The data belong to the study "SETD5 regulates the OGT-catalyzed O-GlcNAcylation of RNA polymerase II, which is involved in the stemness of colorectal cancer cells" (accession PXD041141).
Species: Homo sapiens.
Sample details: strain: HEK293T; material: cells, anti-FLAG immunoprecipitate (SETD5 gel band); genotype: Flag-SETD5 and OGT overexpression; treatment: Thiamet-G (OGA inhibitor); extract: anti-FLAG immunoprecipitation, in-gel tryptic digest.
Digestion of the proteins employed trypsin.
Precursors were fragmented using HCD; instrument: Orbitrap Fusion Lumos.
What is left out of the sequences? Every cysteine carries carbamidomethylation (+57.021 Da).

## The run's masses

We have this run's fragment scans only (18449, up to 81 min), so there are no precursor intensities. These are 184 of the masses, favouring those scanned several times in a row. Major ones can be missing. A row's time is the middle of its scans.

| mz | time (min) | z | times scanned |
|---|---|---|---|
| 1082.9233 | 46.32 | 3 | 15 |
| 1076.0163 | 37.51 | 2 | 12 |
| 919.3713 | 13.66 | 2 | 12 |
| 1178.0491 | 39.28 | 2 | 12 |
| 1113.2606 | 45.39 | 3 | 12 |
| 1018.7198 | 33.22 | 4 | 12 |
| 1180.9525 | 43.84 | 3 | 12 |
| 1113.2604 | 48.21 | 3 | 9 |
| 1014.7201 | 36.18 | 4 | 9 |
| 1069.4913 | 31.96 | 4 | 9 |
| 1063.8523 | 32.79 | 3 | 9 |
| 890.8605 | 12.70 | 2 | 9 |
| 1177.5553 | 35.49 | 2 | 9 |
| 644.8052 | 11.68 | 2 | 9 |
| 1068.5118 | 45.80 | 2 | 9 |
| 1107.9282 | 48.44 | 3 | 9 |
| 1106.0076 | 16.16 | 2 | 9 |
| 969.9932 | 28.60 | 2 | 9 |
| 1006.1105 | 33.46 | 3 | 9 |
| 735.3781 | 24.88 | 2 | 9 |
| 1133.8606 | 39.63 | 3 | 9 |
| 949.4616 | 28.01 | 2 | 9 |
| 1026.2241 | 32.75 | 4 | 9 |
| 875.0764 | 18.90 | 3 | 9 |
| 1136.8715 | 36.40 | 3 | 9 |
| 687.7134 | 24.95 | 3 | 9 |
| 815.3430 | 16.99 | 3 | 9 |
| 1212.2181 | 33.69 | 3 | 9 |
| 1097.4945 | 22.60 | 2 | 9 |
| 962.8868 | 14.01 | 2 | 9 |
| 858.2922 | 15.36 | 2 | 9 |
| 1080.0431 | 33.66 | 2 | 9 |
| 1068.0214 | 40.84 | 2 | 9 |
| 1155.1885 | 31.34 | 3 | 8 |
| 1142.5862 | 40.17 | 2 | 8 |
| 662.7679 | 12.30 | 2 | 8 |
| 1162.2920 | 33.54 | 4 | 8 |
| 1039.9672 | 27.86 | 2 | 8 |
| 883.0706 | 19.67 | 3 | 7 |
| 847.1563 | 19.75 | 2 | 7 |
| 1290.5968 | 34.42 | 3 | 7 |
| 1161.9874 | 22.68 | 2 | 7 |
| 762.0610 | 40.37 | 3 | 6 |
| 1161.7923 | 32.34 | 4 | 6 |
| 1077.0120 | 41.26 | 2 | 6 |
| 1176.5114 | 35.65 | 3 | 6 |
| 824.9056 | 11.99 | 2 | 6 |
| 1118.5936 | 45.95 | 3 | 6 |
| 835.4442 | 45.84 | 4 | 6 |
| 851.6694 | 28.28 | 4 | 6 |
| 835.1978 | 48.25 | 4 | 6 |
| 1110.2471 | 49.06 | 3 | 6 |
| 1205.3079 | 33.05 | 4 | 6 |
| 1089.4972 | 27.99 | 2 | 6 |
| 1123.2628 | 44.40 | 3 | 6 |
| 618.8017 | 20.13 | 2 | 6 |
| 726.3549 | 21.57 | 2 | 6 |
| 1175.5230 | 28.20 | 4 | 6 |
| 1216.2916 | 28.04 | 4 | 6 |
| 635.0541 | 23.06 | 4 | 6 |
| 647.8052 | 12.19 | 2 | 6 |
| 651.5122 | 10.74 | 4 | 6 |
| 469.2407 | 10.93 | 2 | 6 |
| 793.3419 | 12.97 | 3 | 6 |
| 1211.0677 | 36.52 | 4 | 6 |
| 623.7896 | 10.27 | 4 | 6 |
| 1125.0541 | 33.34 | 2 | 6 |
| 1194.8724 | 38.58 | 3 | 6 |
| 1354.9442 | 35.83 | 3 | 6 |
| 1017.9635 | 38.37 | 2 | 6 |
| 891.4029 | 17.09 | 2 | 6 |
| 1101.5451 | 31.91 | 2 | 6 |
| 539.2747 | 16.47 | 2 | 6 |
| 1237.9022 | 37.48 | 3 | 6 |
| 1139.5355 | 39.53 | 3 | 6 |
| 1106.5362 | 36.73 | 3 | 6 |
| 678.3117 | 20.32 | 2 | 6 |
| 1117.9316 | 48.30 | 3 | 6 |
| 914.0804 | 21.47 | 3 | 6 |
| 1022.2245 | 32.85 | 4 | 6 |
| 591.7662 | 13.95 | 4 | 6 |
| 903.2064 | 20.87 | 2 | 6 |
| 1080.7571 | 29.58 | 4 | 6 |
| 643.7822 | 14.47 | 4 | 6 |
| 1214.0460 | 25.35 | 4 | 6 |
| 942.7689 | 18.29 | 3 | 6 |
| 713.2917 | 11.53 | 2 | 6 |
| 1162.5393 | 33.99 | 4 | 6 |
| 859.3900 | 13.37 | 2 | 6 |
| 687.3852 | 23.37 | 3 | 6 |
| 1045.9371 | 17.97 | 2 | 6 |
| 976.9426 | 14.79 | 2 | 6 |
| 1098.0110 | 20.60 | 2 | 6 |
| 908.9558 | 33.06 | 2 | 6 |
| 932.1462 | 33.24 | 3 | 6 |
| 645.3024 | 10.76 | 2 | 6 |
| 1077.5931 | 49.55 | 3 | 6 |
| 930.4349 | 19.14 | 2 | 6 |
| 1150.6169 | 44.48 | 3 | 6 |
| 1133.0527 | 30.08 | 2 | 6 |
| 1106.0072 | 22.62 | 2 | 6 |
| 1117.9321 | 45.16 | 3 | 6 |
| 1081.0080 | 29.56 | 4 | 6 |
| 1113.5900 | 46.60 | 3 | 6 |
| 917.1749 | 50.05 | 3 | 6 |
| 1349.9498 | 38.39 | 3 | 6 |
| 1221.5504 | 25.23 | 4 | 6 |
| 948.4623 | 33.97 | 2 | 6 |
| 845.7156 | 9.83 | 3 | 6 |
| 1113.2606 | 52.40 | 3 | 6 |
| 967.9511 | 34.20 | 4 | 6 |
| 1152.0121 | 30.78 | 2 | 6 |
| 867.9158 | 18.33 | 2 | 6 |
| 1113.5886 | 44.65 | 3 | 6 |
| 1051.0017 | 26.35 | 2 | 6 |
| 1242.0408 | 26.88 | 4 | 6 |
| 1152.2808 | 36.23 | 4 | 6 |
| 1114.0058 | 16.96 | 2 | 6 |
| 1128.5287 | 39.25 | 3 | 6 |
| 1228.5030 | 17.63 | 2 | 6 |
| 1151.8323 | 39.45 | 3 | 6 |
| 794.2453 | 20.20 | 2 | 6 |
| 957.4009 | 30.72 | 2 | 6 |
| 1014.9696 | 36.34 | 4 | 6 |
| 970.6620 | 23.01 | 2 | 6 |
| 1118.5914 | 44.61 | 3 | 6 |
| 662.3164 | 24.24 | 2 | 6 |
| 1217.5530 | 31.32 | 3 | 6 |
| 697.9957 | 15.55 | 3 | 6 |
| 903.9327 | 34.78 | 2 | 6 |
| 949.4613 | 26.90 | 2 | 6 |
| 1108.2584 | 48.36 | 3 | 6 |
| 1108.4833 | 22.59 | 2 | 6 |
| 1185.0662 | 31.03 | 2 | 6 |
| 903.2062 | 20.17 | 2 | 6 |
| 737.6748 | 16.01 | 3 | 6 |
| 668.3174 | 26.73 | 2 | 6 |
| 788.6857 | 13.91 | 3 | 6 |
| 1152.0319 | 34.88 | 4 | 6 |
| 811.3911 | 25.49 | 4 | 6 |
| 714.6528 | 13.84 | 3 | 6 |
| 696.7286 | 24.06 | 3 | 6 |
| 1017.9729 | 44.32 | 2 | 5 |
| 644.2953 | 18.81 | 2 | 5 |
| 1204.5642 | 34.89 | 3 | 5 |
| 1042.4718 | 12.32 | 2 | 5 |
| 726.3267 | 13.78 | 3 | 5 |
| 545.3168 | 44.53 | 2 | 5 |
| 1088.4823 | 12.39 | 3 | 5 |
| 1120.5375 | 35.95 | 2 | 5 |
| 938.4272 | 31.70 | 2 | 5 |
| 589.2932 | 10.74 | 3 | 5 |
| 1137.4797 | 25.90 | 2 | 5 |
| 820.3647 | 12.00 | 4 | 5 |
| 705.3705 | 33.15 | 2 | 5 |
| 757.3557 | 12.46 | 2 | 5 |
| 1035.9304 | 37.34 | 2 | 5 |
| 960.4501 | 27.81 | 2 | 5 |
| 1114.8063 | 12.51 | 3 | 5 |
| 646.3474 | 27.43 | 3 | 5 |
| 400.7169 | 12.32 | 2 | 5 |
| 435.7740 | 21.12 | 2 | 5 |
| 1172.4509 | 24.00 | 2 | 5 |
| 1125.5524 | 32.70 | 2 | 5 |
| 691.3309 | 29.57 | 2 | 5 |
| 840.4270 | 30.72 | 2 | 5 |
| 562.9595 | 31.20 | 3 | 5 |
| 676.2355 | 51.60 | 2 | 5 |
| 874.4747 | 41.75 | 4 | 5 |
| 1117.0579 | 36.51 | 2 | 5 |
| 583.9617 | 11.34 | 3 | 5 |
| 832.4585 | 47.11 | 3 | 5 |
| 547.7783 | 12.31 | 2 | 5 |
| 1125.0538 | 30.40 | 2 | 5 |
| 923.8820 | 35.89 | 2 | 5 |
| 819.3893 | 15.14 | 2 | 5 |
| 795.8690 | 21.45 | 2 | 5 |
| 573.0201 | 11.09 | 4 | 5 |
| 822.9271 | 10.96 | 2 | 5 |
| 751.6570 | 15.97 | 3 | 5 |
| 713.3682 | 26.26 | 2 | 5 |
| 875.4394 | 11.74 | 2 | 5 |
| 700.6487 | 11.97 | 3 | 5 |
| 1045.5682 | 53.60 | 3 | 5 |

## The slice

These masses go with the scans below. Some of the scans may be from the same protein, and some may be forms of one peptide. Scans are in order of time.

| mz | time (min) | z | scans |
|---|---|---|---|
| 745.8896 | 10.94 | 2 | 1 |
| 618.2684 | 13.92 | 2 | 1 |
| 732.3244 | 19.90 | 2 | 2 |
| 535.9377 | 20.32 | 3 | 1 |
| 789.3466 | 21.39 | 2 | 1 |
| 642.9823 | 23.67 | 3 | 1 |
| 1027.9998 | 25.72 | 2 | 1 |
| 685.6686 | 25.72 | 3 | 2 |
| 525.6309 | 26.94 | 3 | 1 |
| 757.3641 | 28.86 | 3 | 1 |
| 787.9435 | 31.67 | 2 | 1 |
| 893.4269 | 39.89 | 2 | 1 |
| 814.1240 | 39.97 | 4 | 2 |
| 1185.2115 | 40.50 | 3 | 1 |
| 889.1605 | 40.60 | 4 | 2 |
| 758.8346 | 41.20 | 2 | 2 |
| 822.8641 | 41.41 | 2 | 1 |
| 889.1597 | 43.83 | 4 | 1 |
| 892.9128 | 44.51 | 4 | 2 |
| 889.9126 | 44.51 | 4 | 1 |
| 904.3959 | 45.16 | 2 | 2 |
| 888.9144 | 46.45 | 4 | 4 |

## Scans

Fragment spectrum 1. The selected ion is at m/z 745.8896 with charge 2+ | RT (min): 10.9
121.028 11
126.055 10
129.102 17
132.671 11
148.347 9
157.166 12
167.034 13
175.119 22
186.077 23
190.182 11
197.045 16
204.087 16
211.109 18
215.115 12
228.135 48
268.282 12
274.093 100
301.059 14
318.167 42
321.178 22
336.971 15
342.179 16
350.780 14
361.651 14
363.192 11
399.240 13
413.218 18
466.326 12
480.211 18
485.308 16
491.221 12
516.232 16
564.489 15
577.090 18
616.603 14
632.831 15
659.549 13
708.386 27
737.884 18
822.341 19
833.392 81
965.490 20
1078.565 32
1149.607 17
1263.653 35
Labelled peaks: 321.178 [y3 +SSK]; 708.386 [y6 +HLH]; 965.490 [y8 +EQ]; 1078.565 [y9 +L]; 1149.607 [y10 +A]; 1263.653 [y11 +N]; 228.135 [b2 +VQ]; 342.179 [b3 +N]; 413.218 [b4 +A]; 129.102 [y1-H2O]; 211.109 [b2-NH3]
Proposed peptide: VQNALEQHLHSSK (confidence 99%)

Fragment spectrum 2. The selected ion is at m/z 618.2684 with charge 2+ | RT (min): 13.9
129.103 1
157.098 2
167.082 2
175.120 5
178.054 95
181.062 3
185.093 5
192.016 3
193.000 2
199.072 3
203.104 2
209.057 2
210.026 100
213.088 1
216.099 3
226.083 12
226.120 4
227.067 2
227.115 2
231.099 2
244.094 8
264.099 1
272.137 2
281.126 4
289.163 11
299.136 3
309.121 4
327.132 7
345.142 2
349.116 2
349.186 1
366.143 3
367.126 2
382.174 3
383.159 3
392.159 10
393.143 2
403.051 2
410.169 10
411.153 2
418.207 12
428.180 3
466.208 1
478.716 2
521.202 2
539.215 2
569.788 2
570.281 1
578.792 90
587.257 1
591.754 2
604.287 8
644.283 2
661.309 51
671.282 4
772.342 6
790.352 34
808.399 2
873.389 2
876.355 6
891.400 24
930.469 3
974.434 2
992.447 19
Labelled peaks: 175.120 [y1 +R]; 289.163 [y2 +N]; 418.207 [y3 +E]; 604.287 [y4 +W]; 661.309 [y5 +G]; 790.352 [y6 +E]; 891.400 [y7 +T]; 992.447 [y8 +T]; 244.094 [b2 +EN]; 345.142 [b3 +T]; 272.137 [y2-NH3]; 587.257 [y4-NH3]; 644.283 [y5-NH3]; 772.342 [y6-H2O]; 873.389 [y7-H2O]; 974.434 [y8-H2O]; 226.083 [b2-H2O]; 227.067 [b2-NH3]; 327.132 [b3-H2O]; 428.180 [b4-H2O]; 216.099 [a2]
Proposed peptide: ENTTEGWENR (confidence 99%)

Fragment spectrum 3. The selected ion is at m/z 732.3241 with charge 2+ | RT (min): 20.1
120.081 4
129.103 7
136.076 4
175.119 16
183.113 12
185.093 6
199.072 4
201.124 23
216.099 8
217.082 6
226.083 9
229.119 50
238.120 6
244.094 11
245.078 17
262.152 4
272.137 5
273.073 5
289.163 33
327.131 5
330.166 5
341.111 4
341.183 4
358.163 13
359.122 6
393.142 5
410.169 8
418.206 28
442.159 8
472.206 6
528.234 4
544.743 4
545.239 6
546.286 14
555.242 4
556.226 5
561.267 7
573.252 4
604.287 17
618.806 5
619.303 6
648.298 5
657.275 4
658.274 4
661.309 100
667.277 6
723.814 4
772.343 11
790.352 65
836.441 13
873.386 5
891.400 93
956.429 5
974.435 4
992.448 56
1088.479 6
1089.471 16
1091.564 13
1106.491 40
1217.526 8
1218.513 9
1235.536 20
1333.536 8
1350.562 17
Against scan 2, the neutral mass is about 228.11 Da heavier. Shared peaks include that scan's y1, y2, y3, y4, y5, y6, y7 and y8. Shifted by that mass: that scan's b2 to 472.206 (b4 here), b3 to 573.252 (b5 here).
Labelled peaks: 175.119 [y1 +R]; 289.163 [y2 +N]; 418.206 [y3 +E]; 604.287 [y4 +W]; 661.309 [y5 +G]; 790.352 [y6 +E]; 891.400 [y7 +T]; 992.448 [y8 +T]; 1106.491 [y9 +N]; 1235.536 [y10 +E]; 1350.562 [y11 +D]; 229.119 [b2 +LD]; 358.163 [b3 +E]; 472.206 [b4 +N]; 573.252 [b5 +T]; 272.137 [y2-NH3]; 772.343 [y6-H2O]; 873.386 [y7-H2O]; 974.435 [y8-H2O]; 1088.479 [y9-H2O]; 1089.471 [y9-NH3]; 544.743 [y9-H2O^2+]; 545.239 [y9-NH3^2+]; 1217.526 [y10-H2O]; 1218.513 [y10-NH3]; 1333.536 [y11-NH3]; 667.277 [y11-NH3^2+]; 555.242 [b5-H2O]; 556.226 [b5-NH3]; 657.275 [b6-NH3]; 201.124 [a2]; 330.166 [a3]; 723.814 [precursor-NH3^2+]; 216.099 [internal NT]; 217.082 [internal DE-CO]; 226.083 [internal EN-H2O]; 244.094 [internal EN]; 245.078 [internal DE]; 341.111 [internal DEN-H2O]; 359.122 [internal DEN]
Proposed peptide: LDENTTEGWENR (confidence 99%)

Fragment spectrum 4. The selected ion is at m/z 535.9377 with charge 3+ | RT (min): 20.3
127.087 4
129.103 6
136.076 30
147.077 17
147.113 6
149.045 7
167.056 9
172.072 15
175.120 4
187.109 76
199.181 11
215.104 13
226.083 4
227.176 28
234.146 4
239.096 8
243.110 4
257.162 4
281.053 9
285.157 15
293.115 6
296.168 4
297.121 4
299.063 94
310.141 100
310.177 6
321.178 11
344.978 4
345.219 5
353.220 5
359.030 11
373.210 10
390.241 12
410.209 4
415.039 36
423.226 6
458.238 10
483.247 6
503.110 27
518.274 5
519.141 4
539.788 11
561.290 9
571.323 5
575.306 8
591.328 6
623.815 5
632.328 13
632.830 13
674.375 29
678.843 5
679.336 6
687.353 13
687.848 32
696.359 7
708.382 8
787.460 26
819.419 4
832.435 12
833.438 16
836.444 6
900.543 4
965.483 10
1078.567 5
Against scan 1, the neutral mass is about 115.03 Da heavier. The peaks in common include scan 1's y3, y6, y8 and y9.
Labelled peaks: 147.113 [y1 +K]; 234.146 [y2 +S]; 321.178 [y3 +S]; 458.238 [y4 +H]; 571.323 [y5 +L]; 708.382 [y6 +H]; 836.444 [y7 +Q]; 965.483 [y8 +E]; 483.247 [y8^2+]; 1078.567 [y9 +L]; 539.788 [y9^2+]; 575.306 [y10^2+ +A]; 632.328 [y11^2+ +N]; 696.359 [y12^2+ +Q]; 215.104 [b2 +DV]; 129.103 [y1-H2O]; 819.419 [y7-NH3]; 410.209 [y7-NH3^2+]; 623.815 [y11-NH3^2+]; 687.353 [y12-H2O^2+]; 687.848 [y12-NH3^2+]; 187.109 [a2]; 632.830 [y11^2+ isotope]
Proposed peptide: DVQNALEQHLHSSK (confidence 99%)

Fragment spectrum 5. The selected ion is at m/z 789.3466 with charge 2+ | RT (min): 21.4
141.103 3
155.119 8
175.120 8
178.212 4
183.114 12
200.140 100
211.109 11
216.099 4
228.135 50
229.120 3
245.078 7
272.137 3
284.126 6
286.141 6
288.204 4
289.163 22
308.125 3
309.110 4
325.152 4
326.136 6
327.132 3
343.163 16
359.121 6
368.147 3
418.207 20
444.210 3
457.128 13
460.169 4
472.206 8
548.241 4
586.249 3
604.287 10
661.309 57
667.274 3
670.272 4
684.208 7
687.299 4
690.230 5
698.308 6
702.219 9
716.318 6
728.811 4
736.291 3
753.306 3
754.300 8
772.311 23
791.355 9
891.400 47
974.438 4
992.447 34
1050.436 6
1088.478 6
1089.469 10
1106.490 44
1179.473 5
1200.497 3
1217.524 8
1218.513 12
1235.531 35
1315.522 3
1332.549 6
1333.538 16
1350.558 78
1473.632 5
Relative to scan 3, this peptide measures about 114.04 Da heavier. The peaks in common include scan 3's y3, y4, y5, y7, y8, y9, y10 and y11. Moved by the same mass: that scan's b2 to 343.163 (b3 here), b3 to 472.206 (b4 here), b4 to 586.249 (b5 here), b5 to 687.299 (b6 here).
Labelled peaks: 175.120 [y1 +R]; 289.163 [y2 +N]; 418.207 [y3 +E]; 604.287 [y4 +W]; 661.309 [y5 +G]; 891.400 [y7 +TE]; 992.447 [y8 +T]; 1106.490 [y9 +N]; 1235.531 [y10 +E]; 1350.558 [y11 +D]; 228.135 [b2 +NL]; 343.163 [b3 +D]; 472.206 [b4 +E]; 586.249 [b5 +N]; 687.299 [b6 +T]; 272.137 [y2-NH3]; 974.438 [y8-H2O]; 1088.478 [y9-H2O]; 1089.469 [y9-NH3]; 1217.524 [y10-H2O]; 1218.513 [y10-NH3]; 1332.549 [y11-H2O]; 1333.538 [y11-NH3]; 667.274 [y11-NH3^2+]; 211.109 [b2-NH3]; 325.152 [b3-H2O]; 326.136 [b3-NH3]; 670.272 [b6-NH3]; 200.140 [a2]; 444.210 [a4]; 216.099 [internal NT]; 229.120 [internal LD]; 245.078 [internal DE]; 359.121 [internal DEN]; 460.169 [internal DENT]
Proposed peptide: NLDENTTEGWENR (confidence 99%)

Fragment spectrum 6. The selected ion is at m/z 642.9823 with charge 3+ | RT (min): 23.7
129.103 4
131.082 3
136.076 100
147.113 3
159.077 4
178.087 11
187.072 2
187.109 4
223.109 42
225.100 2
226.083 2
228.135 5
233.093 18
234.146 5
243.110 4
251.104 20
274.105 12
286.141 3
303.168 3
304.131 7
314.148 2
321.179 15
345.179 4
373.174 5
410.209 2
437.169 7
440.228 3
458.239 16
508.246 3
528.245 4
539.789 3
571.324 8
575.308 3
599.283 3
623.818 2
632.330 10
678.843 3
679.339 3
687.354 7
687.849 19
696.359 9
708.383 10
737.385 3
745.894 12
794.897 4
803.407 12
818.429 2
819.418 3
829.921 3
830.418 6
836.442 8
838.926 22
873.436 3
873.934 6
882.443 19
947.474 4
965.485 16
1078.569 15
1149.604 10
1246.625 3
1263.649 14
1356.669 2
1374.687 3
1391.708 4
Compared with scan 4, the neutral mass is about 321.13 Da heavier. Recurring here: that scan's y6, y7, y8, y9, y9^2+, y10^2+, y11^2+ and y12^2+.
Labelled peaks: 147.113 [y1 +K]; 234.146 [y2 +S]; 321.179 [y3 +S]; 458.239 [y4 +H]; 571.324 [y5 +L]; 708.383 [y6 +H]; 836.442 [y7 +Q]; 965.485 [y8 +E]; 1078.569 [y9 +L]; 539.789 [y9^2+]; 1149.604 [y10 +A]; 575.308 [y10^2+]; 1263.649 [y11 +N]; 632.330 [y11^2+]; 1391.708 [y12 +Q]; 696.359 [y12^2+]; 745.894 [y13^2+ +V]; 803.407 [y14^2+ +D]; 838.926 [y15^2+ +A]; 882.443 [y16^2+ +S]; 251.104 [b2 +YS]; 437.169 [b4 +AD]; 129.103 [y1-H2O]; 303.168 [y3-H2O]; 440.228 [y4-H2O]; 818.429 [y7-H2O]; 819.418 [y7-NH3]; 410.209 [y7-NH3^2+]; 947.474 [y8-H2O]; 1246.625 [y11-NH3]; 623.818 [y11-NH3^2+]; 1374.687 [y12-NH3]; 687.354 [y12-H2O^2+]; 687.849 [y12-NH3^2+]; 737.385 [y13-NH3^2+]; 794.897 [y14-NH3^2+]; 829.921 [y15-H2O^2+]; 830.418 [y15-NH3^2+]; 873.436 [y16-H2O^2+]; 873.934 [y16-NH3^2+]; 233.093 [b2-H2O]; 304.131 [b3-H2O]; 223.109 [a2]; 131.082 [internal SA-CO]; 159.077 [internal SA]; 187.072 [internal AD]; 225.100 [internal HS]; 228.135 [internal VQ]; 243.110 [internal QN]; 274.105 [internal SAD]; 286.141 [internal ADV]; 314.148 [internal QNA]; 373.174 [internal SADV]; 136.076 [Imm-Y]
Proposed peptide: YSADVQNALEQHLHSSK (confidence 99%)

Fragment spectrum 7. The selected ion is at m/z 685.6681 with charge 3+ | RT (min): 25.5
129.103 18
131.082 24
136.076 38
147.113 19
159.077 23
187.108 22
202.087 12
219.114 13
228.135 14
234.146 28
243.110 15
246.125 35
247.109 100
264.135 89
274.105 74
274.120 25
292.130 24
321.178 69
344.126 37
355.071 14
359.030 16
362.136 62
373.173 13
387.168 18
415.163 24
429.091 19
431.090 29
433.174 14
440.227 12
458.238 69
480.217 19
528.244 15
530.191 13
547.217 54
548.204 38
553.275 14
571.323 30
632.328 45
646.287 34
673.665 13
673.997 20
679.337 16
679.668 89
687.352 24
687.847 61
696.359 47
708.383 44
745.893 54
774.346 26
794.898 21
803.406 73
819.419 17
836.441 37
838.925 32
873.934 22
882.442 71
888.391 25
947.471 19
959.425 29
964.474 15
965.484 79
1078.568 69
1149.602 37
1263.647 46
Against scan 6, the neutral mass is about 128.06 Da heavier. The peaks in common include scan 6's y10, y11, y11^2+, y12^2+, y13^2+, y14^2+, y15^2+ and y16^2+.
Labelled peaks: 147.113 [y1 +K]; 234.146 [y2 +S]; 321.178 [y3 +S]; 458.238 [y4 +H]; 571.323 [y5 +L]; 708.383 [y6 +H]; 836.441 [y7 +Q]; 965.484 [y8 +E]; 1078.568 [y9 +L]; 1149.602 [y10 +A]; 1263.647 [y11 +N]; 632.328 [y11^2+]; 696.359 [y12^2+ +Q]; 745.893 [y13^2+ +V]; 803.406 [y14^2+ +D]; 838.925 [y15^2+ +A]; 882.442 [y16^2+ +S]; 292.130 [b2 +QY]; 129.103 [y1-H2O]; 440.227 [y4-H2O]; 819.419 [y7-NH3]; 947.471 [y8-H2O]; 687.352 [y12-H2O^2+]; 687.847 [y12-NH3^2+]; 794.898 [y14-NH3^2+]; 873.934 [y16-NH3^2+]; 274.120 [b2-H2O]; 362.136 [b3-NH3]; 433.174 [b4-NH3]; 547.217 [b5-H2O]; 548.204 [b5-NH3]; 646.287 [b6-H2O]; 774.346 [b7-H2O]; 888.391 [b8-H2O]; 959.425 [b9-H2O]; 264.135 [a2]; 679.668 [precursor-H2O^3+]; 131.082 [internal SA-CO]; 159.077 [internal SA]; 228.135 [internal VQ]; 243.110 [internal QN]; 274.105 [internal SAD]; 373.173 [internal SADV]; 136.076 [Imm-Y]
Proposed peptide: QYSADVQNALEQHLHSSK (confidence 99%)

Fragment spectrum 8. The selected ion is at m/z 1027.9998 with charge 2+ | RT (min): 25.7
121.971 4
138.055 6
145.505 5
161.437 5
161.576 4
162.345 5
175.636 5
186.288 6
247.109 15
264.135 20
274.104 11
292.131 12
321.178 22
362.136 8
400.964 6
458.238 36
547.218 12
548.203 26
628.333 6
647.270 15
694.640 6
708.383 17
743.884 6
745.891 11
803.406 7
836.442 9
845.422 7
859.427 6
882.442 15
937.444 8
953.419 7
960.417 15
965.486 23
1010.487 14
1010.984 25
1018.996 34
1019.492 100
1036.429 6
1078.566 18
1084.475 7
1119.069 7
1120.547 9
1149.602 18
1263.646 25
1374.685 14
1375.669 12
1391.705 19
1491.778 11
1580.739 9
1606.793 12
Same neutral mass as scan 7, in a different charge state and at about the same time. Shared peaks include that scan's y7, y8, y9, y10, y11, y13^2+, y14^2+ and y16^2+.
Labelled peaks: 321.178 [y3 +SSK]; 458.238 [y4 +H]; 708.383 [y6 +HL]; 836.442 [y7 +Q]; 965.486 [y8 +E]; 1078.566 [y9 +L]; 1149.602 [y10 +A]; 1263.646 [y11 +N]; 1391.705 [y12 +Q]; 745.891 [y13^2+ +V]; 803.406 [y14^2+ +D]; 882.442 [y16^2+ +SA]; 292.131 [b2 +QY]; 1374.685 [y12-NH3]; 362.136 [b3-NH3]; 547.218 [b5-H2O]; 548.203 [b5-NH3]; 647.270 [b6-NH3]; 960.417 [b9-NH3]; 1580.739 [b14-NH3]; 264.135 [a2]; 1018.996 [precursor-H2O^2+]; 1019.492 [precursor-NH3^2+]; 274.104 [internal SAD]
Proposed peptide: QYSADVQNALEQHLHSSK (confidence 99%)

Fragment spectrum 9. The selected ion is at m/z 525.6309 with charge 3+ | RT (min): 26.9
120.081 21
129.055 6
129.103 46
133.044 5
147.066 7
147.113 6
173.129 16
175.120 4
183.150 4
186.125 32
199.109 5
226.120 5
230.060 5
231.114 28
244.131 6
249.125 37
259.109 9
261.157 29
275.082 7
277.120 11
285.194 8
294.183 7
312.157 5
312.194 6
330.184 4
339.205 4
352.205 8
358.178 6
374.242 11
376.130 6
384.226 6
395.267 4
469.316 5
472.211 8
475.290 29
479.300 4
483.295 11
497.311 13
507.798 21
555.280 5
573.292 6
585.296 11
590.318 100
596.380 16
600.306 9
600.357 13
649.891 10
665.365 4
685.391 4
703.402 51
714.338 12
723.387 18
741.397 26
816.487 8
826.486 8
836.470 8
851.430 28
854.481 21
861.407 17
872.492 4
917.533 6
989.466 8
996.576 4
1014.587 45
Labelled peaks: 147.113 [y1 +K]; 261.157 [y2 +N]; 374.242 [y3 +I]; 475.290 [y4 +T]; 590.318 [y5 +D]; 703.402 [y6 +L]; 352.205 [y6^2+]; 816.487 [y7 +I]; 917.533 [y8 +T]; 1014.587 [y9 +P]; 507.798 [y9^2+]; 600.357 [y11^2+ +GK]; 649.891 [y12^2+ +V]; 277.120 [b2 +EF]; 872.492 [b8]; 129.103 [y1-H2O]; 244.131 [y2-NH3]; 573.292 [y5-NH3]; 685.391 [y6-H2O]; 996.576 [y9-H2O]; 259.109 [b2-H2O]; 358.178 [b3-H2O]; 741.397 [b7-H2O]; 854.481 [b8-H2O]; 249.125 [a2]; 186.125 [internal GK]; 199.109 [internal PT]; 285.194 [internal VGK]; 294.183 [internal PTI-H2O]; 312.194 [internal PTI]; 384.226 [internal GKPT]; 120.081 [Imm-F]
Proposed peptide: EFVGKPTILDTINK (confidence 99%)
Probably mixed in: CNTPLQFELCHR (3+, m/z 525.58): 175.120 [y1]; 275.082 [b2]; 376.130 [b3]; 472.211 [y3]; 585.296 [y4]; 714.338 [y5]; 861.407 [y6]; 989.466 [y7]

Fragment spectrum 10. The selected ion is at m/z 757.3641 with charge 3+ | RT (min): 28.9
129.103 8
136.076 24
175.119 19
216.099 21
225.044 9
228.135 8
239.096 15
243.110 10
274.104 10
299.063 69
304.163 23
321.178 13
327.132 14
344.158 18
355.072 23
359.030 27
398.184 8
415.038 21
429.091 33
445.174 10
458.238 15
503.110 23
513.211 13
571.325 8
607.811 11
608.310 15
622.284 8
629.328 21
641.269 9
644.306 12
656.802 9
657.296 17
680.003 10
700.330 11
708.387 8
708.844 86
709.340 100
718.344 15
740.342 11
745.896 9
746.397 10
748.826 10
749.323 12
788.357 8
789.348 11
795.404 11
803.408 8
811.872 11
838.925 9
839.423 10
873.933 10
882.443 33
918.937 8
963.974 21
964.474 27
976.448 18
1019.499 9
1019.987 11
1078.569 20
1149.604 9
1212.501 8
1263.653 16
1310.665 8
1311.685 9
Compared with scan 8, the neutral mass is about 215.09 Da heavier. Shared peaks include scan 8's y4, y6, y9, y10, y11, y13^2+, y14^2+ and y16^2+.
Labelled peaks: 321.178 [y3 +SSK]; 458.238 [y4 +H]; 571.325 [y5 +L]; 708.387 [y6 +H]; 1078.569 [y9 +LEQ]; 1149.604 [y10 +A]; 1263.653 [y11 +N]; 745.896 [y13^2+ +VQ]; 803.408 [y14^2+ +D]; 838.925 [y15^2+ +A]; 882.443 [y16^2+ +S]; 963.974 [y17^2+ +Y]; 216.099 [b2 +TN]; 344.158 [b3 +Q]; 129.103 [y1-H2O]; 873.933 [y16-NH3^2+]; 1019.499 [y18-NH3^2+]; 327.132 [b3-NH3]; 274.104 [internal SAD]; 136.076 [Imm-Y]; 746.397 [y13^2+ isotope]; 839.423 [y15^2+ isotope]; 964.474 [y17^2+ isotope]
Proposed peptide: TNQYSADVQNALEQHLHSSK (confidence 99%)

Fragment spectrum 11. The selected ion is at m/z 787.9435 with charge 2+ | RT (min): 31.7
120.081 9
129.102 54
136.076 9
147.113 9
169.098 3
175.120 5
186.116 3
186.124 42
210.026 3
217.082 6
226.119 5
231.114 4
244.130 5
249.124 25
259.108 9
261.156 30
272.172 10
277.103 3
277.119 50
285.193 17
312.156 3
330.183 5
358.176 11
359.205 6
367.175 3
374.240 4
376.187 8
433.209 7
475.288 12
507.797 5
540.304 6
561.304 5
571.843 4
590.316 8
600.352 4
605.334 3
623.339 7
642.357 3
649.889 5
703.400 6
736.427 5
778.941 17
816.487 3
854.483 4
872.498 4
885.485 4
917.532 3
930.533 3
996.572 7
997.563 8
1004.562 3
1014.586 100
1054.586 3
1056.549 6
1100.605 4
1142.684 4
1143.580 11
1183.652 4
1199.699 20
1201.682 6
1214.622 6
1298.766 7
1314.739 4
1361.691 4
The same neutral mass as scan 9, in a different charge state, but 5 min later. The peaks in common include that scan's y5, y6, y7, y8, y9, y9^2+, y11^2+ and y12^2+.
Labelled peaks: 147.113 [y1 +K]; 261.156 [y2 +N]; 374.240 [y3 +I]; 475.288 [y4 +T]; 590.316 [y5 +D]; 703.400 [y6 +L]; 816.487 [y7 +I]; 917.532 [y8 +T]; 1014.586 [y9 +P]; 507.797 [y9^2+]; 1142.684 [y10 +K]; 571.843 [y10^2+]; 1199.699 [y11 +G]; 600.352 [y11^2+]; 1298.766 [y12 +V]; 649.889 [y12^2+]; 277.119 [b2 +EF]; 376.187 [b3 +V]; 433.209 [b4 +G]; 561.304 [b5 +K]; 872.498 [b8 +PTI]; 1100.605 [b10 +LD]; 1314.739 [b12 +TI]; 129.102 [y1-H2O]; 244.130 [y2-NH3]; 996.572 [y9-H2O]; 997.563 [y9-NH3]; 259.108 [b2-H2O]; 358.176 [b3-H2O]; 854.483 [b8-H2O]; 249.124 [a2]; 778.941 [precursor-H2O^2+]; 186.124 [internal GK]; 217.082 [internal DT]; 285.193 [internal VGK]; 540.304 [internal PTILD]; 120.081 [Imm-F]
Proposed peptide: EFVGKPTILDTINK (confidence 99%)

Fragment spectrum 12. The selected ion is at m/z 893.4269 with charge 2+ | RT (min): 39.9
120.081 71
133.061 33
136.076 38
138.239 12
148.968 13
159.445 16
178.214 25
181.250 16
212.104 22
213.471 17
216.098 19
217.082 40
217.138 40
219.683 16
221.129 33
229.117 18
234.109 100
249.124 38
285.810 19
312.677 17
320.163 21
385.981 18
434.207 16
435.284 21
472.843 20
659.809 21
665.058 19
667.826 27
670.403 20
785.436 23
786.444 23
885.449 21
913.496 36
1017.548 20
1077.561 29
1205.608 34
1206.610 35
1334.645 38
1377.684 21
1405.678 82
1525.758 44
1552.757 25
Labelled peaks: 133.061 [y1 +N]; 234.109 [y2 +T]; 670.403 [b5]; 785.436 [b6 +D]; 913.496 [b7 +Q]; 1205.608 [b9 +YE]; 1334.645 [b10 +E]; 667.826 [b10^2+]; 1405.678 [b11 +A]; 1552.757 [b12 +F]; 216.098 [y2-H2O]; 217.082 [y2-NH3]; 434.207 [y4-H2O]; 1377.684 [a11]; 221.129 [internal FT-CO]; 249.124 [internal FT]; 320.163 [internal AFT]; 120.081 [Imm-F]; 136.076 [Imm-Y]; 786.444 [b6 isotope]; 1206.610 [b9 isotope]
Proposed peptide: IRLWTDQYEEAFTN (confidence 99%)

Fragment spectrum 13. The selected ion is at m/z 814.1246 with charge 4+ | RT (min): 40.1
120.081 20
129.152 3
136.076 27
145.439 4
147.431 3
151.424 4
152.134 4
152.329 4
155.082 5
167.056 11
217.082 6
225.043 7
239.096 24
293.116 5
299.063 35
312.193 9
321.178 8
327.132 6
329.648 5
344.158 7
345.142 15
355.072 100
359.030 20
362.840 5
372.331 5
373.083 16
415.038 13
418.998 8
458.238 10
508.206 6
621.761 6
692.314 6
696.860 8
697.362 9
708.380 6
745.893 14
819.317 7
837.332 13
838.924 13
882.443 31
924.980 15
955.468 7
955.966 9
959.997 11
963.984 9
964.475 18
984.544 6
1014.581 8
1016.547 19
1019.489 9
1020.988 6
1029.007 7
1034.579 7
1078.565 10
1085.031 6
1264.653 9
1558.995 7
Against scan 10, the neutral mass is about 983.40 Da heavier. Recurring here: scan 10's y3, y4, y6, y9, y13^2+, y15^2+, y16^2+ and y17^2+.
Labelled peaks: 321.178 [y3 +SSK]; 458.238 [y4 +H]; 708.380 [y6 +HL]; 1078.565 [y9 +LEQ]; 745.893 [y13^2+]; 838.924 [y15^2+ +AD]; 882.443 [y16^2+ +S]; 963.984 [y17^2+ +Y]; 1085.031 [y19^2+ +NQ]; 217.082 [b2 +TD]; 345.142 [b3 +Q]; 508.206 [b4 +Y]; 837.332 [b7 +EEA]; 955.468 [y17-NH3^2+]; 1019.489 [y18-NH3^2+]; 327.132 [b3-H2O]; 819.317 [b7-H2O]; 344.158 [internal TNQ]; 120.081 [Imm-F]; 136.076 [Imm-Y]; 955.966 [y17-NH3^2+ isotope]
Proposed peptide: TDQYEEAFTNQYSADVQNALEQHLHSSK (confidence 90%)

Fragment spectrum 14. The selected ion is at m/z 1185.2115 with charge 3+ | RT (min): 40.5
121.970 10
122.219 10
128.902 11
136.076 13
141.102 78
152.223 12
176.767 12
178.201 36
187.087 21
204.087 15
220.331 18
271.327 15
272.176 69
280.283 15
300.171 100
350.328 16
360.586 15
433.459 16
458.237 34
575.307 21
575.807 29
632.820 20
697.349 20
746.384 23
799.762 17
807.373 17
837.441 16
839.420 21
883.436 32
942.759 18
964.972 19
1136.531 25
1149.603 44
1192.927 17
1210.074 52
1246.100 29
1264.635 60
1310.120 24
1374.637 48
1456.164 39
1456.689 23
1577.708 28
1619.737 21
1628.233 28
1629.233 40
Compared with scan 6, the neutral mass is about 1626.69 Da heavier. Shared peaks include scan 6's y4, y10 and y10^2+.
Labelled peaks: 458.237 [y4]; 1149.603 [y10]; 575.307 [y10^2+]; 1264.635 [y11 +N(deam)]; 632.820 [y11^2+]; 746.384 [y13^2+ +VQ]; 839.420 [y15^2+ +AD]; 300.171 [b2 +LW]; 807.373 [b6]; 272.176 [a2]; 136.076 [Imm-Y]; 575.807 [y10^2+ isotope]
Proposed peptide: LWTDQYEEAFTNQYSADVQN(deam)ALEQHLHSSK (confidence 60%)

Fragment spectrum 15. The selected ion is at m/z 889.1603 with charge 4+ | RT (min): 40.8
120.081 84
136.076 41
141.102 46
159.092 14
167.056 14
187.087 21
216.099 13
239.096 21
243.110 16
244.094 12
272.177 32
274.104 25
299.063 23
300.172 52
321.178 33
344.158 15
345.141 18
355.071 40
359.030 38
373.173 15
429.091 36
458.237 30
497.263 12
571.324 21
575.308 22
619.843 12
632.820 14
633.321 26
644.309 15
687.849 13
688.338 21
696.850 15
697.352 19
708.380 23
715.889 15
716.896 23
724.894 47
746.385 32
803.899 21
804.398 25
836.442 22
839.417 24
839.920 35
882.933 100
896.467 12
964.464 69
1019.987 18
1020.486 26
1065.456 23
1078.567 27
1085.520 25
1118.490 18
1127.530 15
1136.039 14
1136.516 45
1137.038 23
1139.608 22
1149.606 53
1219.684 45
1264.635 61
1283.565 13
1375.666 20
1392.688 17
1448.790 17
Against scan 13, this peptide measures about 300.14 Da heavier. The peaks in common include scan 13's y3, y4, y6 and y9.
Labelled peaks: 321.178 [y3 +SSK]; 458.237 [y4 +H]; 571.324 [y5 +L]; 708.380 [y6 +H]; 836.442 [y7 +Q]; 1078.567 [y9 +LE]; 1149.606 [y10 +A]; 575.308 [y10^2+]; 1264.635 [y11 +N(deam)]; 632.820 [y11^2+]; 1392.688 [y12 +Q]; 696.850 [y12^2+]; 746.385 [y13^2+ +V]; 803.899 [y14^2+ +D]; 839.417 [y15^2+ +A]; 882.933 [y16^2+ +S]; 964.464 [y17^2+ +Y]; 1085.520 [y19^2+ +NQ]; 1136.039 [y20^2+ +T]; 300.172 [b2 +LW]; 644.309 [b5 +TDQ]; 1065.456 [b8 +YEE]; 1283.565 [b10 +AF]; 1136.516 [b29^3+]; 1375.666 [y12-NH3]; 687.849 [y12-H2O^2+]; 688.338 [y12-NH3^2+]; 1019.987 [y18-NH3^2+]; 1127.530 [y20-NH3^2+]; 1118.490 [b9-H2O]; 272.177 [a2]; 216.099 [internal TN]; 243.110 [internal NQ]; 244.094 [internal DQ]; 274.104 [internal SAD]; 344.158 [internal TNQ]; 345.141 [internal TDQ]; 373.173 [internal SADV]; 120.081 [Imm-F]; 136.076 [Imm-Y]; 159.092 [Imm-W]; 697.352 [y12^2+ isotope]; 804.398 [y14^2+ isotope]; 839.920 [y15^2+ isotope]; 1020.486 [y18-NH3^2+ isotope]
Proposed peptide: LWTDQYEEAFTNQYSADVQN(deam)ALEQHLHSSK (confidence 99%)

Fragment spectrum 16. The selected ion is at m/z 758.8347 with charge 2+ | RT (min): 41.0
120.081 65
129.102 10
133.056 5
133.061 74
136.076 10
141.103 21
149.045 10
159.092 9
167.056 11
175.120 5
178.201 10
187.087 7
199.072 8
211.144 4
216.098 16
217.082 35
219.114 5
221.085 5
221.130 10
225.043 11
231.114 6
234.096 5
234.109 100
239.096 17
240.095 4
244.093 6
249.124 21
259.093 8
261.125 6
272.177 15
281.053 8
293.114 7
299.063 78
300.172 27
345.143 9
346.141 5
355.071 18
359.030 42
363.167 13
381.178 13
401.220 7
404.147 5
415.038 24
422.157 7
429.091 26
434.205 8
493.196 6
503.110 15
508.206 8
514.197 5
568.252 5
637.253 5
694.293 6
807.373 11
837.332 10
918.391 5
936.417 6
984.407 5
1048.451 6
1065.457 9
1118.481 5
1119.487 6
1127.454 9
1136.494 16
Against scan 12, the neutral mass is about 269.18 Da lighter. Shared peaks include scan 12's y1 and y2. Shifted by that mass: that scan's b5 to 401.220 (b3 here), b9 to 936.417 (b7 here), b10 to 1065.457 (b8 here), b11 to 1136.494 (b9 here).
Labelled peaks: 133.061 [y1 +N]; 234.109 [y2 +T]; 381.178 [y3 +F]; 300.172 [b2 +LW]; 401.220 [b3 +T]; 807.373 [b6 +DQY]; 936.417 [b7 +E]; 1065.457 [b8 +E]; 1136.494 [b9 +A]; 216.098 [y2-H2O]; 217.082 [y2-NH3]; 363.167 [y3-H2O]; 434.205 [y4-H2O]; 984.407 [y8-NH3]; 1118.481 [b9-H2O]; 272.177 [a2]; 219.114 [internal AF]; 221.130 [internal FT-CO]; 231.114 [internal FT-H2O]; 244.093 [internal DQ]; 249.124 [internal FT]; 259.093 [internal EE]; 293.114 [internal YE]; 345.143 [internal TDQ]; 404.147 [internal YEE-H2O]; 422.157 [internal YEE]; 493.196 [internal YEEA]; 508.206 [internal TDQY]; 120.081 [Imm-F]; 136.076 [Imm-Y]; 159.092 [Imm-W]; 1119.487 [b9-H2O isotope]
Proposed peptide: LWTDQYEEAFTN (confidence 99%)

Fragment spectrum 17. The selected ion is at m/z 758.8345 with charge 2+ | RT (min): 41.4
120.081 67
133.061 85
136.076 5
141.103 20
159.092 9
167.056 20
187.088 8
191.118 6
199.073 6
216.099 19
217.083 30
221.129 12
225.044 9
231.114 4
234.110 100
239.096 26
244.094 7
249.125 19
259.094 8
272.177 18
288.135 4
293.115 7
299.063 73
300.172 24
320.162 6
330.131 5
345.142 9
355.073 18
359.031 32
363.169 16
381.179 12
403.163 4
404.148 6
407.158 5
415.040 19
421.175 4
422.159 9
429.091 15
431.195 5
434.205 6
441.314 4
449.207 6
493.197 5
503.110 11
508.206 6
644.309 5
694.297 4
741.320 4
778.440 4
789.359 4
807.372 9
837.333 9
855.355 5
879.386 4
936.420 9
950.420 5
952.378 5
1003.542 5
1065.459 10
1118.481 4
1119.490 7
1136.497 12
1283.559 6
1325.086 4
The same precursor as scan 16 and at about the same time. Recurring here: that scan's b2, b6, b7, b8, b9, y1, y2 and y3.
Labelled peaks: 133.061 [y1 +N]; 234.110 [y2 +T]; 381.179 [y3 +F]; 300.172 [b2 +LW]; 644.309 [b5 +TDQ]; 807.372 [b6 +Y]; 936.420 [b7 +E]; 1065.459 [b8 +E]; 1136.497 [b9 +A]; 1283.559 [b10 +F]; 216.099 [y2-H2O]; 217.083 [y2-NH3]; 363.169 [y3-H2O]; 434.205 [y4-H2O]; 855.355 [y7-H2O]; 789.359 [b6-H2O]; 1118.481 [b9-H2O]; 272.177 [a2]; 221.129 [internal FT-CO]; 231.114 [internal FT-H2O]; 244.094 [internal DQ]; 249.125 [internal FT]; 259.094 [internal EE]; 288.135 [internal WT]; 293.115 [internal YE]; 320.162 [internal AFT]; 330.131 [internal EEA]; 345.142 [internal TDQ]; 403.163 [internal WTD]; 404.148 [internal YEE-H2O]; 407.158 [internal DQY]; 421.175 [internal QYE]; 422.159 [internal YEE]; 449.207 [internal EAFT]; 493.197 [internal YEEA]; 508.206 [internal TDQY]; 120.081 [Imm-F]; 136.076 [Imm-Y]; 159.092 [Imm-W]
Proposed peptide: LWTDQYEEAFTN (confidence 99%)

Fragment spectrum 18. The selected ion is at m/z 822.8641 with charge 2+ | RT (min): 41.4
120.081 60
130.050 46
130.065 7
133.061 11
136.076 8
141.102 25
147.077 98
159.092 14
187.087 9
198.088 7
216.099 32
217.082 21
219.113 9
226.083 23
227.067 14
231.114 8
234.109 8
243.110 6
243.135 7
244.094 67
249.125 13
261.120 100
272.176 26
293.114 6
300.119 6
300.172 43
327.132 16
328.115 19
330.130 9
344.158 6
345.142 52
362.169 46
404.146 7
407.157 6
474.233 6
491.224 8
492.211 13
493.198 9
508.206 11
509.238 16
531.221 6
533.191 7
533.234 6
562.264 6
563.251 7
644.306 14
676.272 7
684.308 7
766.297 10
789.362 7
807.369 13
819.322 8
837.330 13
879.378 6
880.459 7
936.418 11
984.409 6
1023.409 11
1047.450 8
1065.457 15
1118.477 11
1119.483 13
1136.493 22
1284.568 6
Against scan 16, this peptide measures about 128.06 Da heavier. Shared peaks include scan 16's b2, b6, b7, b8 and b9. Moved by the same mass: that scan's y1 to 261.120 (y2 here), y2 to 362.169 (y3 here), y3 to 509.238 (y4 here).
Labelled peaks: 147.077 [y1 +Q]; 261.120 [y2 +N]; 362.169 [y3 +T]; 509.238 [y4 +F]; 300.172 [b2 +LW]; 644.306 [b5 +TDQ]; 807.369 [b6 +Y]; 936.418 [b7 +E]; 1065.457 [b8 +E]; 1136.493 [b9 +A]; 130.050 [y1-NH3]; 243.110 [y2-H2O]; 244.094 [y2-NH3]; 344.158 [y3-H2O]; 345.142 [y3-NH3]; 491.224 [y4-H2O]; 492.211 [y4-NH3]; 562.264 [y5-H2O]; 563.251 [y5-NH3]; 789.362 [b6-H2O]; 1047.450 [b8-H2O]; 1118.477 [b9-H2O]; 272.176 [a2]; 198.088 [internal TN-H2O]; 216.099 [internal TN]; 217.082 [internal TD]; 219.113 [internal AF]; 231.114 [internal FT-H2O]; 249.125 [internal FT]; 293.114 [internal YE]; 330.130 [internal EEA]; 407.157 [internal DQY]; 493.198 [internal YEEA]; 508.206 [internal TDQY]; 531.221 [internal WTDQ]; 120.081 [Imm-F]; 136.076 [Imm-Y]; 159.092 [Imm-W]; 1119.483 [b9-H2O isotope]
Proposed peptide: LWTDQYEEAFTNQ (confidence 99%)

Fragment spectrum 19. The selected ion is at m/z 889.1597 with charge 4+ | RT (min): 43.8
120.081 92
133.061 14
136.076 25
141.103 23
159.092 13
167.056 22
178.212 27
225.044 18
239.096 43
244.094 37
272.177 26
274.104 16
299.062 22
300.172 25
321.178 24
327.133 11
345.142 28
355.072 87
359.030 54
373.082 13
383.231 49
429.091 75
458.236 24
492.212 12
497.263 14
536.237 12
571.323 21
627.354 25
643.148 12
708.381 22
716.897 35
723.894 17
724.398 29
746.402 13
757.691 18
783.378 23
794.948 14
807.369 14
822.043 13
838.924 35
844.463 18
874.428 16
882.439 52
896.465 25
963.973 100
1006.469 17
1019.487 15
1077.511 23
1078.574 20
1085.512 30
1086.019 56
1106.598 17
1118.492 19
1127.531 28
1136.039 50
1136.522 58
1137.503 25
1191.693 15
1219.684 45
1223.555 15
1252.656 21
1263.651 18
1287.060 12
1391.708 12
The same precursor as scan 15, but 3 min later. A modification may sit on another residue here, which would move the fragments between the two sites. The peaks in common include scan 15's b29^3+, y3, y4, y5, y6, y9, y19^2+ and y20^2+.
Labelled peaks: 321.178 [y3 +SSK]; 458.236 [y4 +H]; 571.323 [y5 +L]; 708.381 [y6 +H]; 1078.574 [y9 +LEQ]; 1263.651 [y11 +NA]; 1391.708 [y12 +Q]; 838.924 [y15^2+ +ADV]; 882.439 [y16^2+ +S]; 963.973 [y17^2+ +Y]; 1085.512 [y19^2+ +N(deam)Q]; 1136.039 [y20^2+ +T]; 757.691 [y20^3+]; 300.172 [b2 +LW]; 807.369 [b6]; 1136.522 [b29^3+]; 1019.487 [y18-NH3^2+]; 1127.531 [y20-NH3^2+]; 1118.492 [b9-H2O]; 272.177 [a2]; 244.094 [internal DQ]; 274.104 [internal SAD]; 327.133 [internal TDQ-H2O]; 345.142 [internal TDQ]; 492.212 [internal FTN(deam)Q]; 120.081 [Imm-F]; 136.076 [Imm-Y]; 159.092 [Imm-W]; 1086.019 [y19^2+ isotope]
Proposed peptide: LWTDQYEEAFTN(deam)QYSADVQNALEQHLHSSK (confidence 95%)

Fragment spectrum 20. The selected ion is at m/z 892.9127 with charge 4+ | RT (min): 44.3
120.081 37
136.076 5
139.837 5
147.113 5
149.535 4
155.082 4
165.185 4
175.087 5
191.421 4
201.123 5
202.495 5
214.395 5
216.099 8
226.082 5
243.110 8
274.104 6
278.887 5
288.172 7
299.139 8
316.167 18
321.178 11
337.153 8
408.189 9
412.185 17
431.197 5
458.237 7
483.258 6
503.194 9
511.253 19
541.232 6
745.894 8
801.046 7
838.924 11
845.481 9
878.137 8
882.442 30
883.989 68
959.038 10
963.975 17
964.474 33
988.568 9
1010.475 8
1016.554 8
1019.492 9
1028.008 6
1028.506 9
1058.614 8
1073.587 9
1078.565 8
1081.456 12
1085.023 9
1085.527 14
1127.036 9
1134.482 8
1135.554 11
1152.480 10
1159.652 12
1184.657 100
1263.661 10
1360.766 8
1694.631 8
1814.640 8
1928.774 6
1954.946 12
Against scan 15, this peptide measures about 15.01 Da heavier. The peaks in common include that scan's y3, y4 and y9.
Labelled peaks: 147.113 [y1 +K]; 321.178 [y3 +SS]; 458.237 [y4 +H]; 1078.565 [y9]; 1263.661 [y11 +NA]; 745.894 [y13^2+ +VQ]; 838.924 [y15^2+ +AD]; 882.442 [y16^2+ +S]; 963.975 [y17^2+ +Y]; 1028.008 [y18^2+ +Q]; 1085.023 [y19^2+ +N]; 1135.554 [y20^2+ +T]; 316.167 [b2 +LW(ox)]; 1081.456 [b8]; 1152.480 [b9 +A]; 1019.492 [y18-NH3^2+]; 1127.036 [y20-NH3^2+]; 1134.482 [b9-H2O]; 288.172 [a2]; 274.104 [internal SAD]; 120.081 [Imm-F]; 136.076 [Imm-Y]; 964.474 [y17^2+ isotope]; 1028.506 [y18^2+ isotope]; 1085.527 [y19^2+ isotope]
Proposed peptide: LW(ox)TDQYEEAFTNQYSADVQNALEQHLHSSK (confidence 75%)

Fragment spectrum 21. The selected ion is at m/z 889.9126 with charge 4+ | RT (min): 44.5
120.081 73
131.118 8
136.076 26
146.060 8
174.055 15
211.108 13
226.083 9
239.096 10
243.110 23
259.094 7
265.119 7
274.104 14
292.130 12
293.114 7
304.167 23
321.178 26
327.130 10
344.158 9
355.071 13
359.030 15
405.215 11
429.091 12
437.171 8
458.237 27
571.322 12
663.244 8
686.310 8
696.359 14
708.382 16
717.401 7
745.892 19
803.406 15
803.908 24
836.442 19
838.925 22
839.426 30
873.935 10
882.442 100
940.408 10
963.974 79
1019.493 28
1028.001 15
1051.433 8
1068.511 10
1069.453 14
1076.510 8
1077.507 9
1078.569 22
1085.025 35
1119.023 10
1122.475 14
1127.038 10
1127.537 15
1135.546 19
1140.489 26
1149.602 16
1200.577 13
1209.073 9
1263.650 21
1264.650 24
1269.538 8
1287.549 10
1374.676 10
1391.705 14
Against scan 15, this peptide measures about 3.01 Da heavier. The peaks in common include that scan's y3, y4, y5, y6, y7, y9 and y10.
Labelled peaks: 321.178 [y3 +SSK]; 458.237 [y4 +H]; 571.322 [y5 +L]; 708.382 [y6 +H]; 836.442 [y7 +Q]; 1078.569 [y9 +LE]; 1149.602 [y10 +A]; 1263.650 [y11 +N]; 1391.705 [y12 +Q]; 696.359 [y12^2+]; 745.892 [y13^2+ +V]; 803.406 [y14^2+ +D]; 838.925 [y15^2+ +A]; 882.442 [y16^2+ +S]; 963.974 [y17^2+ +Y]; 1028.001 [y18^2+ +Q]; 1085.025 [y19^2+ +N]; 1135.546 [y20^2+ +T]; 1209.073 [y21^2+ +F]; 304.167 [b2 +LW(kyn)]; 405.215 [b3 +T]; 940.408 [b7]; 1069.453 [b8 +E]; 1140.489 [b9 +A]; 1287.549 [b10 +F]; 1374.676 [y12-NH3]; 873.935 [y16-NH3^2+]; 1019.493 [y18-NH3^2+]; 1076.510 [y19-NH3^2+]; 1127.038 [y20-NH3^2+]; 1200.577 [y21-NH3^2+]; 1051.433 [b8-H2O]; 1122.475 [b9-H2O]; 1269.538 [b10-H2O]; 243.110 [internal NQ]; 259.094 [internal EE]; 265.119 [internal YE-CO]; 274.104 [internal SAD]; 292.130 [internal W(kyn)T]; 293.114 [internal YE]; 344.158 [internal TNQ]; 437.171 [internal YSAD]; 120.081 [Imm-F]; 136.076 [Imm-Y]; 803.908 [y14^2+ isotope]; 839.426 [y15^2+ isotope]; 1127.537 [y20-NH3^2+ isotope]; 1264.650 [y11 isotope]
Proposed peptide: LW(kyn)TDQYEEAFTNQYSADVQNALEQHLHSSK (confidence 90%)

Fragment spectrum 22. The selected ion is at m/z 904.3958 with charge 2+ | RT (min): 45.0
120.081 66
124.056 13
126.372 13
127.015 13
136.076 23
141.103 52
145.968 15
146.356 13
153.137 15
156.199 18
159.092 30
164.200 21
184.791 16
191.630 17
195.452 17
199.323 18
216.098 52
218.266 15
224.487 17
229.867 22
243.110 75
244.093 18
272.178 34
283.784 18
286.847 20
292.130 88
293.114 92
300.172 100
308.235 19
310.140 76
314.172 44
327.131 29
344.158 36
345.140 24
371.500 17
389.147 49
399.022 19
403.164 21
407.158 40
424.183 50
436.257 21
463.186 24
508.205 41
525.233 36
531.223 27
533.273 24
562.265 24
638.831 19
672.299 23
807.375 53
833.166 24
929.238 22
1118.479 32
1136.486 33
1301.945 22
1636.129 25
Against scan 18, the neutral mass is about 163.06 Da heavier. Recurring here: scan 18's b2, b6 and b9. Moved by the same mass: that scan's y1 to 310.140 (y2 here), y2 to 424.183 (y3 here), y3 to 525.233 (y4 here), y4 to 672.299 (y5 here).
Labelled peaks: 310.140 [y2 +QY]; 424.183 [y3 +N]; 525.233 [y4 +T]; 672.299 [y5 +F]; 300.172 [b2 +LW]; 807.375 [b6]; 1136.486 [b9 +EEA]; 292.130 [y2-H2O]; 293.114 [y2-NH3]; 407.158 [y3-NH3]; 508.205 [y4-NH3]; 1118.479 [b9-H2O]; 272.178 [a2]; 216.098 [internal TN]; 243.110 [internal NQ]; 244.093 [internal DQ]; 327.131 [internal TDQ-H2O]; 344.158 [internal TNQ]; 345.140 [internal TDQ]; 403.164 [internal WTD]; 531.223 [internal WTDQ]; 120.081 [Imm-F]; 136.076 [Imm-Y]; 159.092 [Imm-W]
Proposed peptide: LWTDQYEEAFTNQY (confidence 90%)

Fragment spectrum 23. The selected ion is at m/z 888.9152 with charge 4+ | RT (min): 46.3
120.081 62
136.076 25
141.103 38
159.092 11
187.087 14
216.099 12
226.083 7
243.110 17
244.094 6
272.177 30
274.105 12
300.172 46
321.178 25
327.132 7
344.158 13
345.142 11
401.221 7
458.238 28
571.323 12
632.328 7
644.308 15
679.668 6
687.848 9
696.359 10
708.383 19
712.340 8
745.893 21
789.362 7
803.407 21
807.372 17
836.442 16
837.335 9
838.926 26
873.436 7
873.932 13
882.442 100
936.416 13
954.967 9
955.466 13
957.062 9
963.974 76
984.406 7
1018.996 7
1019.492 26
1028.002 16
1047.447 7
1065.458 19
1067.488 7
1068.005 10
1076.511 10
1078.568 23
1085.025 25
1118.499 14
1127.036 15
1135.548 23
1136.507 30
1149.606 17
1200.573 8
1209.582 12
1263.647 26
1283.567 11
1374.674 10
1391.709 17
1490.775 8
Against scan 19, the neutral mass is about 0.98 Da lighter. Shared peaks include that scan's y5, y6, y9, y11, y12, y15^2+, y16^2+ and y17^2+. Shifted by that mass, divided by the ion's charge: that scan's y19^2+ to 1085.025, y20^2+ to 1135.548.
Labelled peaks: 321.178 [y3 +SSK]; 458.238 [y4 +H]; 571.323 [y5 +L]; 708.383 [y6 +H]; 836.442 [y7 +Q]; 1078.568 [y9 +LE]; 1149.606 [y10 +A]; 1263.647 [y11 +N]; 632.328 [y11^2+]; 1391.709 [y12 +Q]; 696.359 [y12^2+]; 1490.775 [y13 +V]; 745.893 [y13^2+]; 803.407 [y14^2+ +D]; 838.926 [y15^2+ +A]; 882.442 [y16^2+ +S]; 963.974 [y17^2+ +Y]; 1028.002 [y18^2+ +Q]; 1085.025 [y19^2+ +N]; 1135.548 [y20^2+ +T]; 300.172 [b2 +LW]; 401.221 [b3 +T]; 644.308 [b5 +DQ]; 807.372 [b6 +Y]; 936.416 [b7 +E]; 1065.458 [b8 +E]; 1283.567 [b10 +AF]; 1374.674 [y12-NH3]; 687.848 [y12-NH3^2+]; 873.436 [y16-H2O^2+]; 873.932 [y16-NH3^2+]; 954.967 [y17-H2O^2+]; 955.466 [y17-NH3^2+]; 1018.996 [y18-H2O^2+]; 1019.492 [y18-NH3^2+]; 1076.511 [y19-NH3^2+]; 1127.036 [y20-NH3^2+]; 1200.573 [y21-NH3^2+]; 789.362 [b6-H2O]; 1047.447 [b8-H2O]; 272.177 [a2]; 216.099 [internal TN]; 243.110 [internal NQ]; 244.094 [internal DQ]; 274.105 [internal SAD]; 327.132 [internal TDQ-H2O]; 344.158 [internal TNQ]; 345.142 [internal TDQ]; 120.081 [Imm-F]; 136.076 [Imm-Y]; 159.092 [Imm-W]
Proposed peptide: LWTDQYEEAFTNQYSADVQNALEQHLHSSK (confidence 99%)

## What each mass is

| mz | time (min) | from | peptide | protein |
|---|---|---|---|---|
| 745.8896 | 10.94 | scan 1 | VQNALEQHLHSSK | SETD5 |
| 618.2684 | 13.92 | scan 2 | ENTTEGWENR | SETD5 |
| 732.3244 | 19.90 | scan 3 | LDENTTEGWENR | SETD5 |
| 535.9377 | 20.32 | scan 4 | DVQNALEQHLHSSK | SETD5 |
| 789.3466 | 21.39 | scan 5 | NLDENTTEGWENR | SETD5 |
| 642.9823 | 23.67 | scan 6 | YSADVQNALEQHLHSSK | SETD5 |
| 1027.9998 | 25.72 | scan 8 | QYSADVQNALEQHLHSSK | SETD5 |
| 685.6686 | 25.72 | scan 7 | QYSADVQNALEQHLHSSK | SETD5 |
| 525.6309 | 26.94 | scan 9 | EFVGKPTILDTINK | SETD5 |
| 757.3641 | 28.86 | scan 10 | TNQYSADVQNALEQHLHSSK | SETD5 |
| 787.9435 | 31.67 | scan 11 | EFVGKPTILDTINK | SETD5 |
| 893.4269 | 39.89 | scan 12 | IRLWTDQYEEAFTN | SETD5 |
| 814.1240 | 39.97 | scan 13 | TDQYEEAFTNQYSADVQNALEQHLHSSK | SETD5 |
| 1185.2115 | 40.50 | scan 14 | LWTDQYEEAFTNQYSADVQN(deam)ALEQHLHSSK (uncertain) | SETD5, if the peptide is right |
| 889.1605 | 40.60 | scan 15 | LWTDQYEEAFTNQYSADVQN(deam)ALEQHLHSSK | SETD5 |
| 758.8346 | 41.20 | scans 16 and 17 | LWTDQYEEAFTN | SETD5 |
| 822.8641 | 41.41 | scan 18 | LWTDQYEEAFTNQ | SETD5 |
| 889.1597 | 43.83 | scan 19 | LWTDQYEEAFTN(deam)QYSADVQNALEQHLHSSK | SETD5 |
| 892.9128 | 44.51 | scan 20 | LW(ox)TDQYEEAFTNQYSADVQNALEQHLHSSK (uncertain) | SETD5, if the peptide is right |
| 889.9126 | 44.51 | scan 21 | LW(kyn)TDQYEEAFTNQYSADVQNALEQHLHSSK | SETD5 |
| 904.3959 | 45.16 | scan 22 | LWTDQYEEAFTNQY | SETD5 |
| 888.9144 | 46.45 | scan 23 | LWTDQYEEAFTNQYSADVQNALEQHLHSSK | SETD5 |

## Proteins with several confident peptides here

- Scans 1, 2, 3, 4, 5, 6, 7, 8, 9, 10, 11, 12, 13, 15, 16, 17, 18, 19, 21, 22 and 23: 15 peptides of Histone-lysine N-methyltransferase SETD5 (SETD5, Q9C0A6). These scans cover residues 197-255 of its 1442 residues. Scans 14 and 20 may belong here too.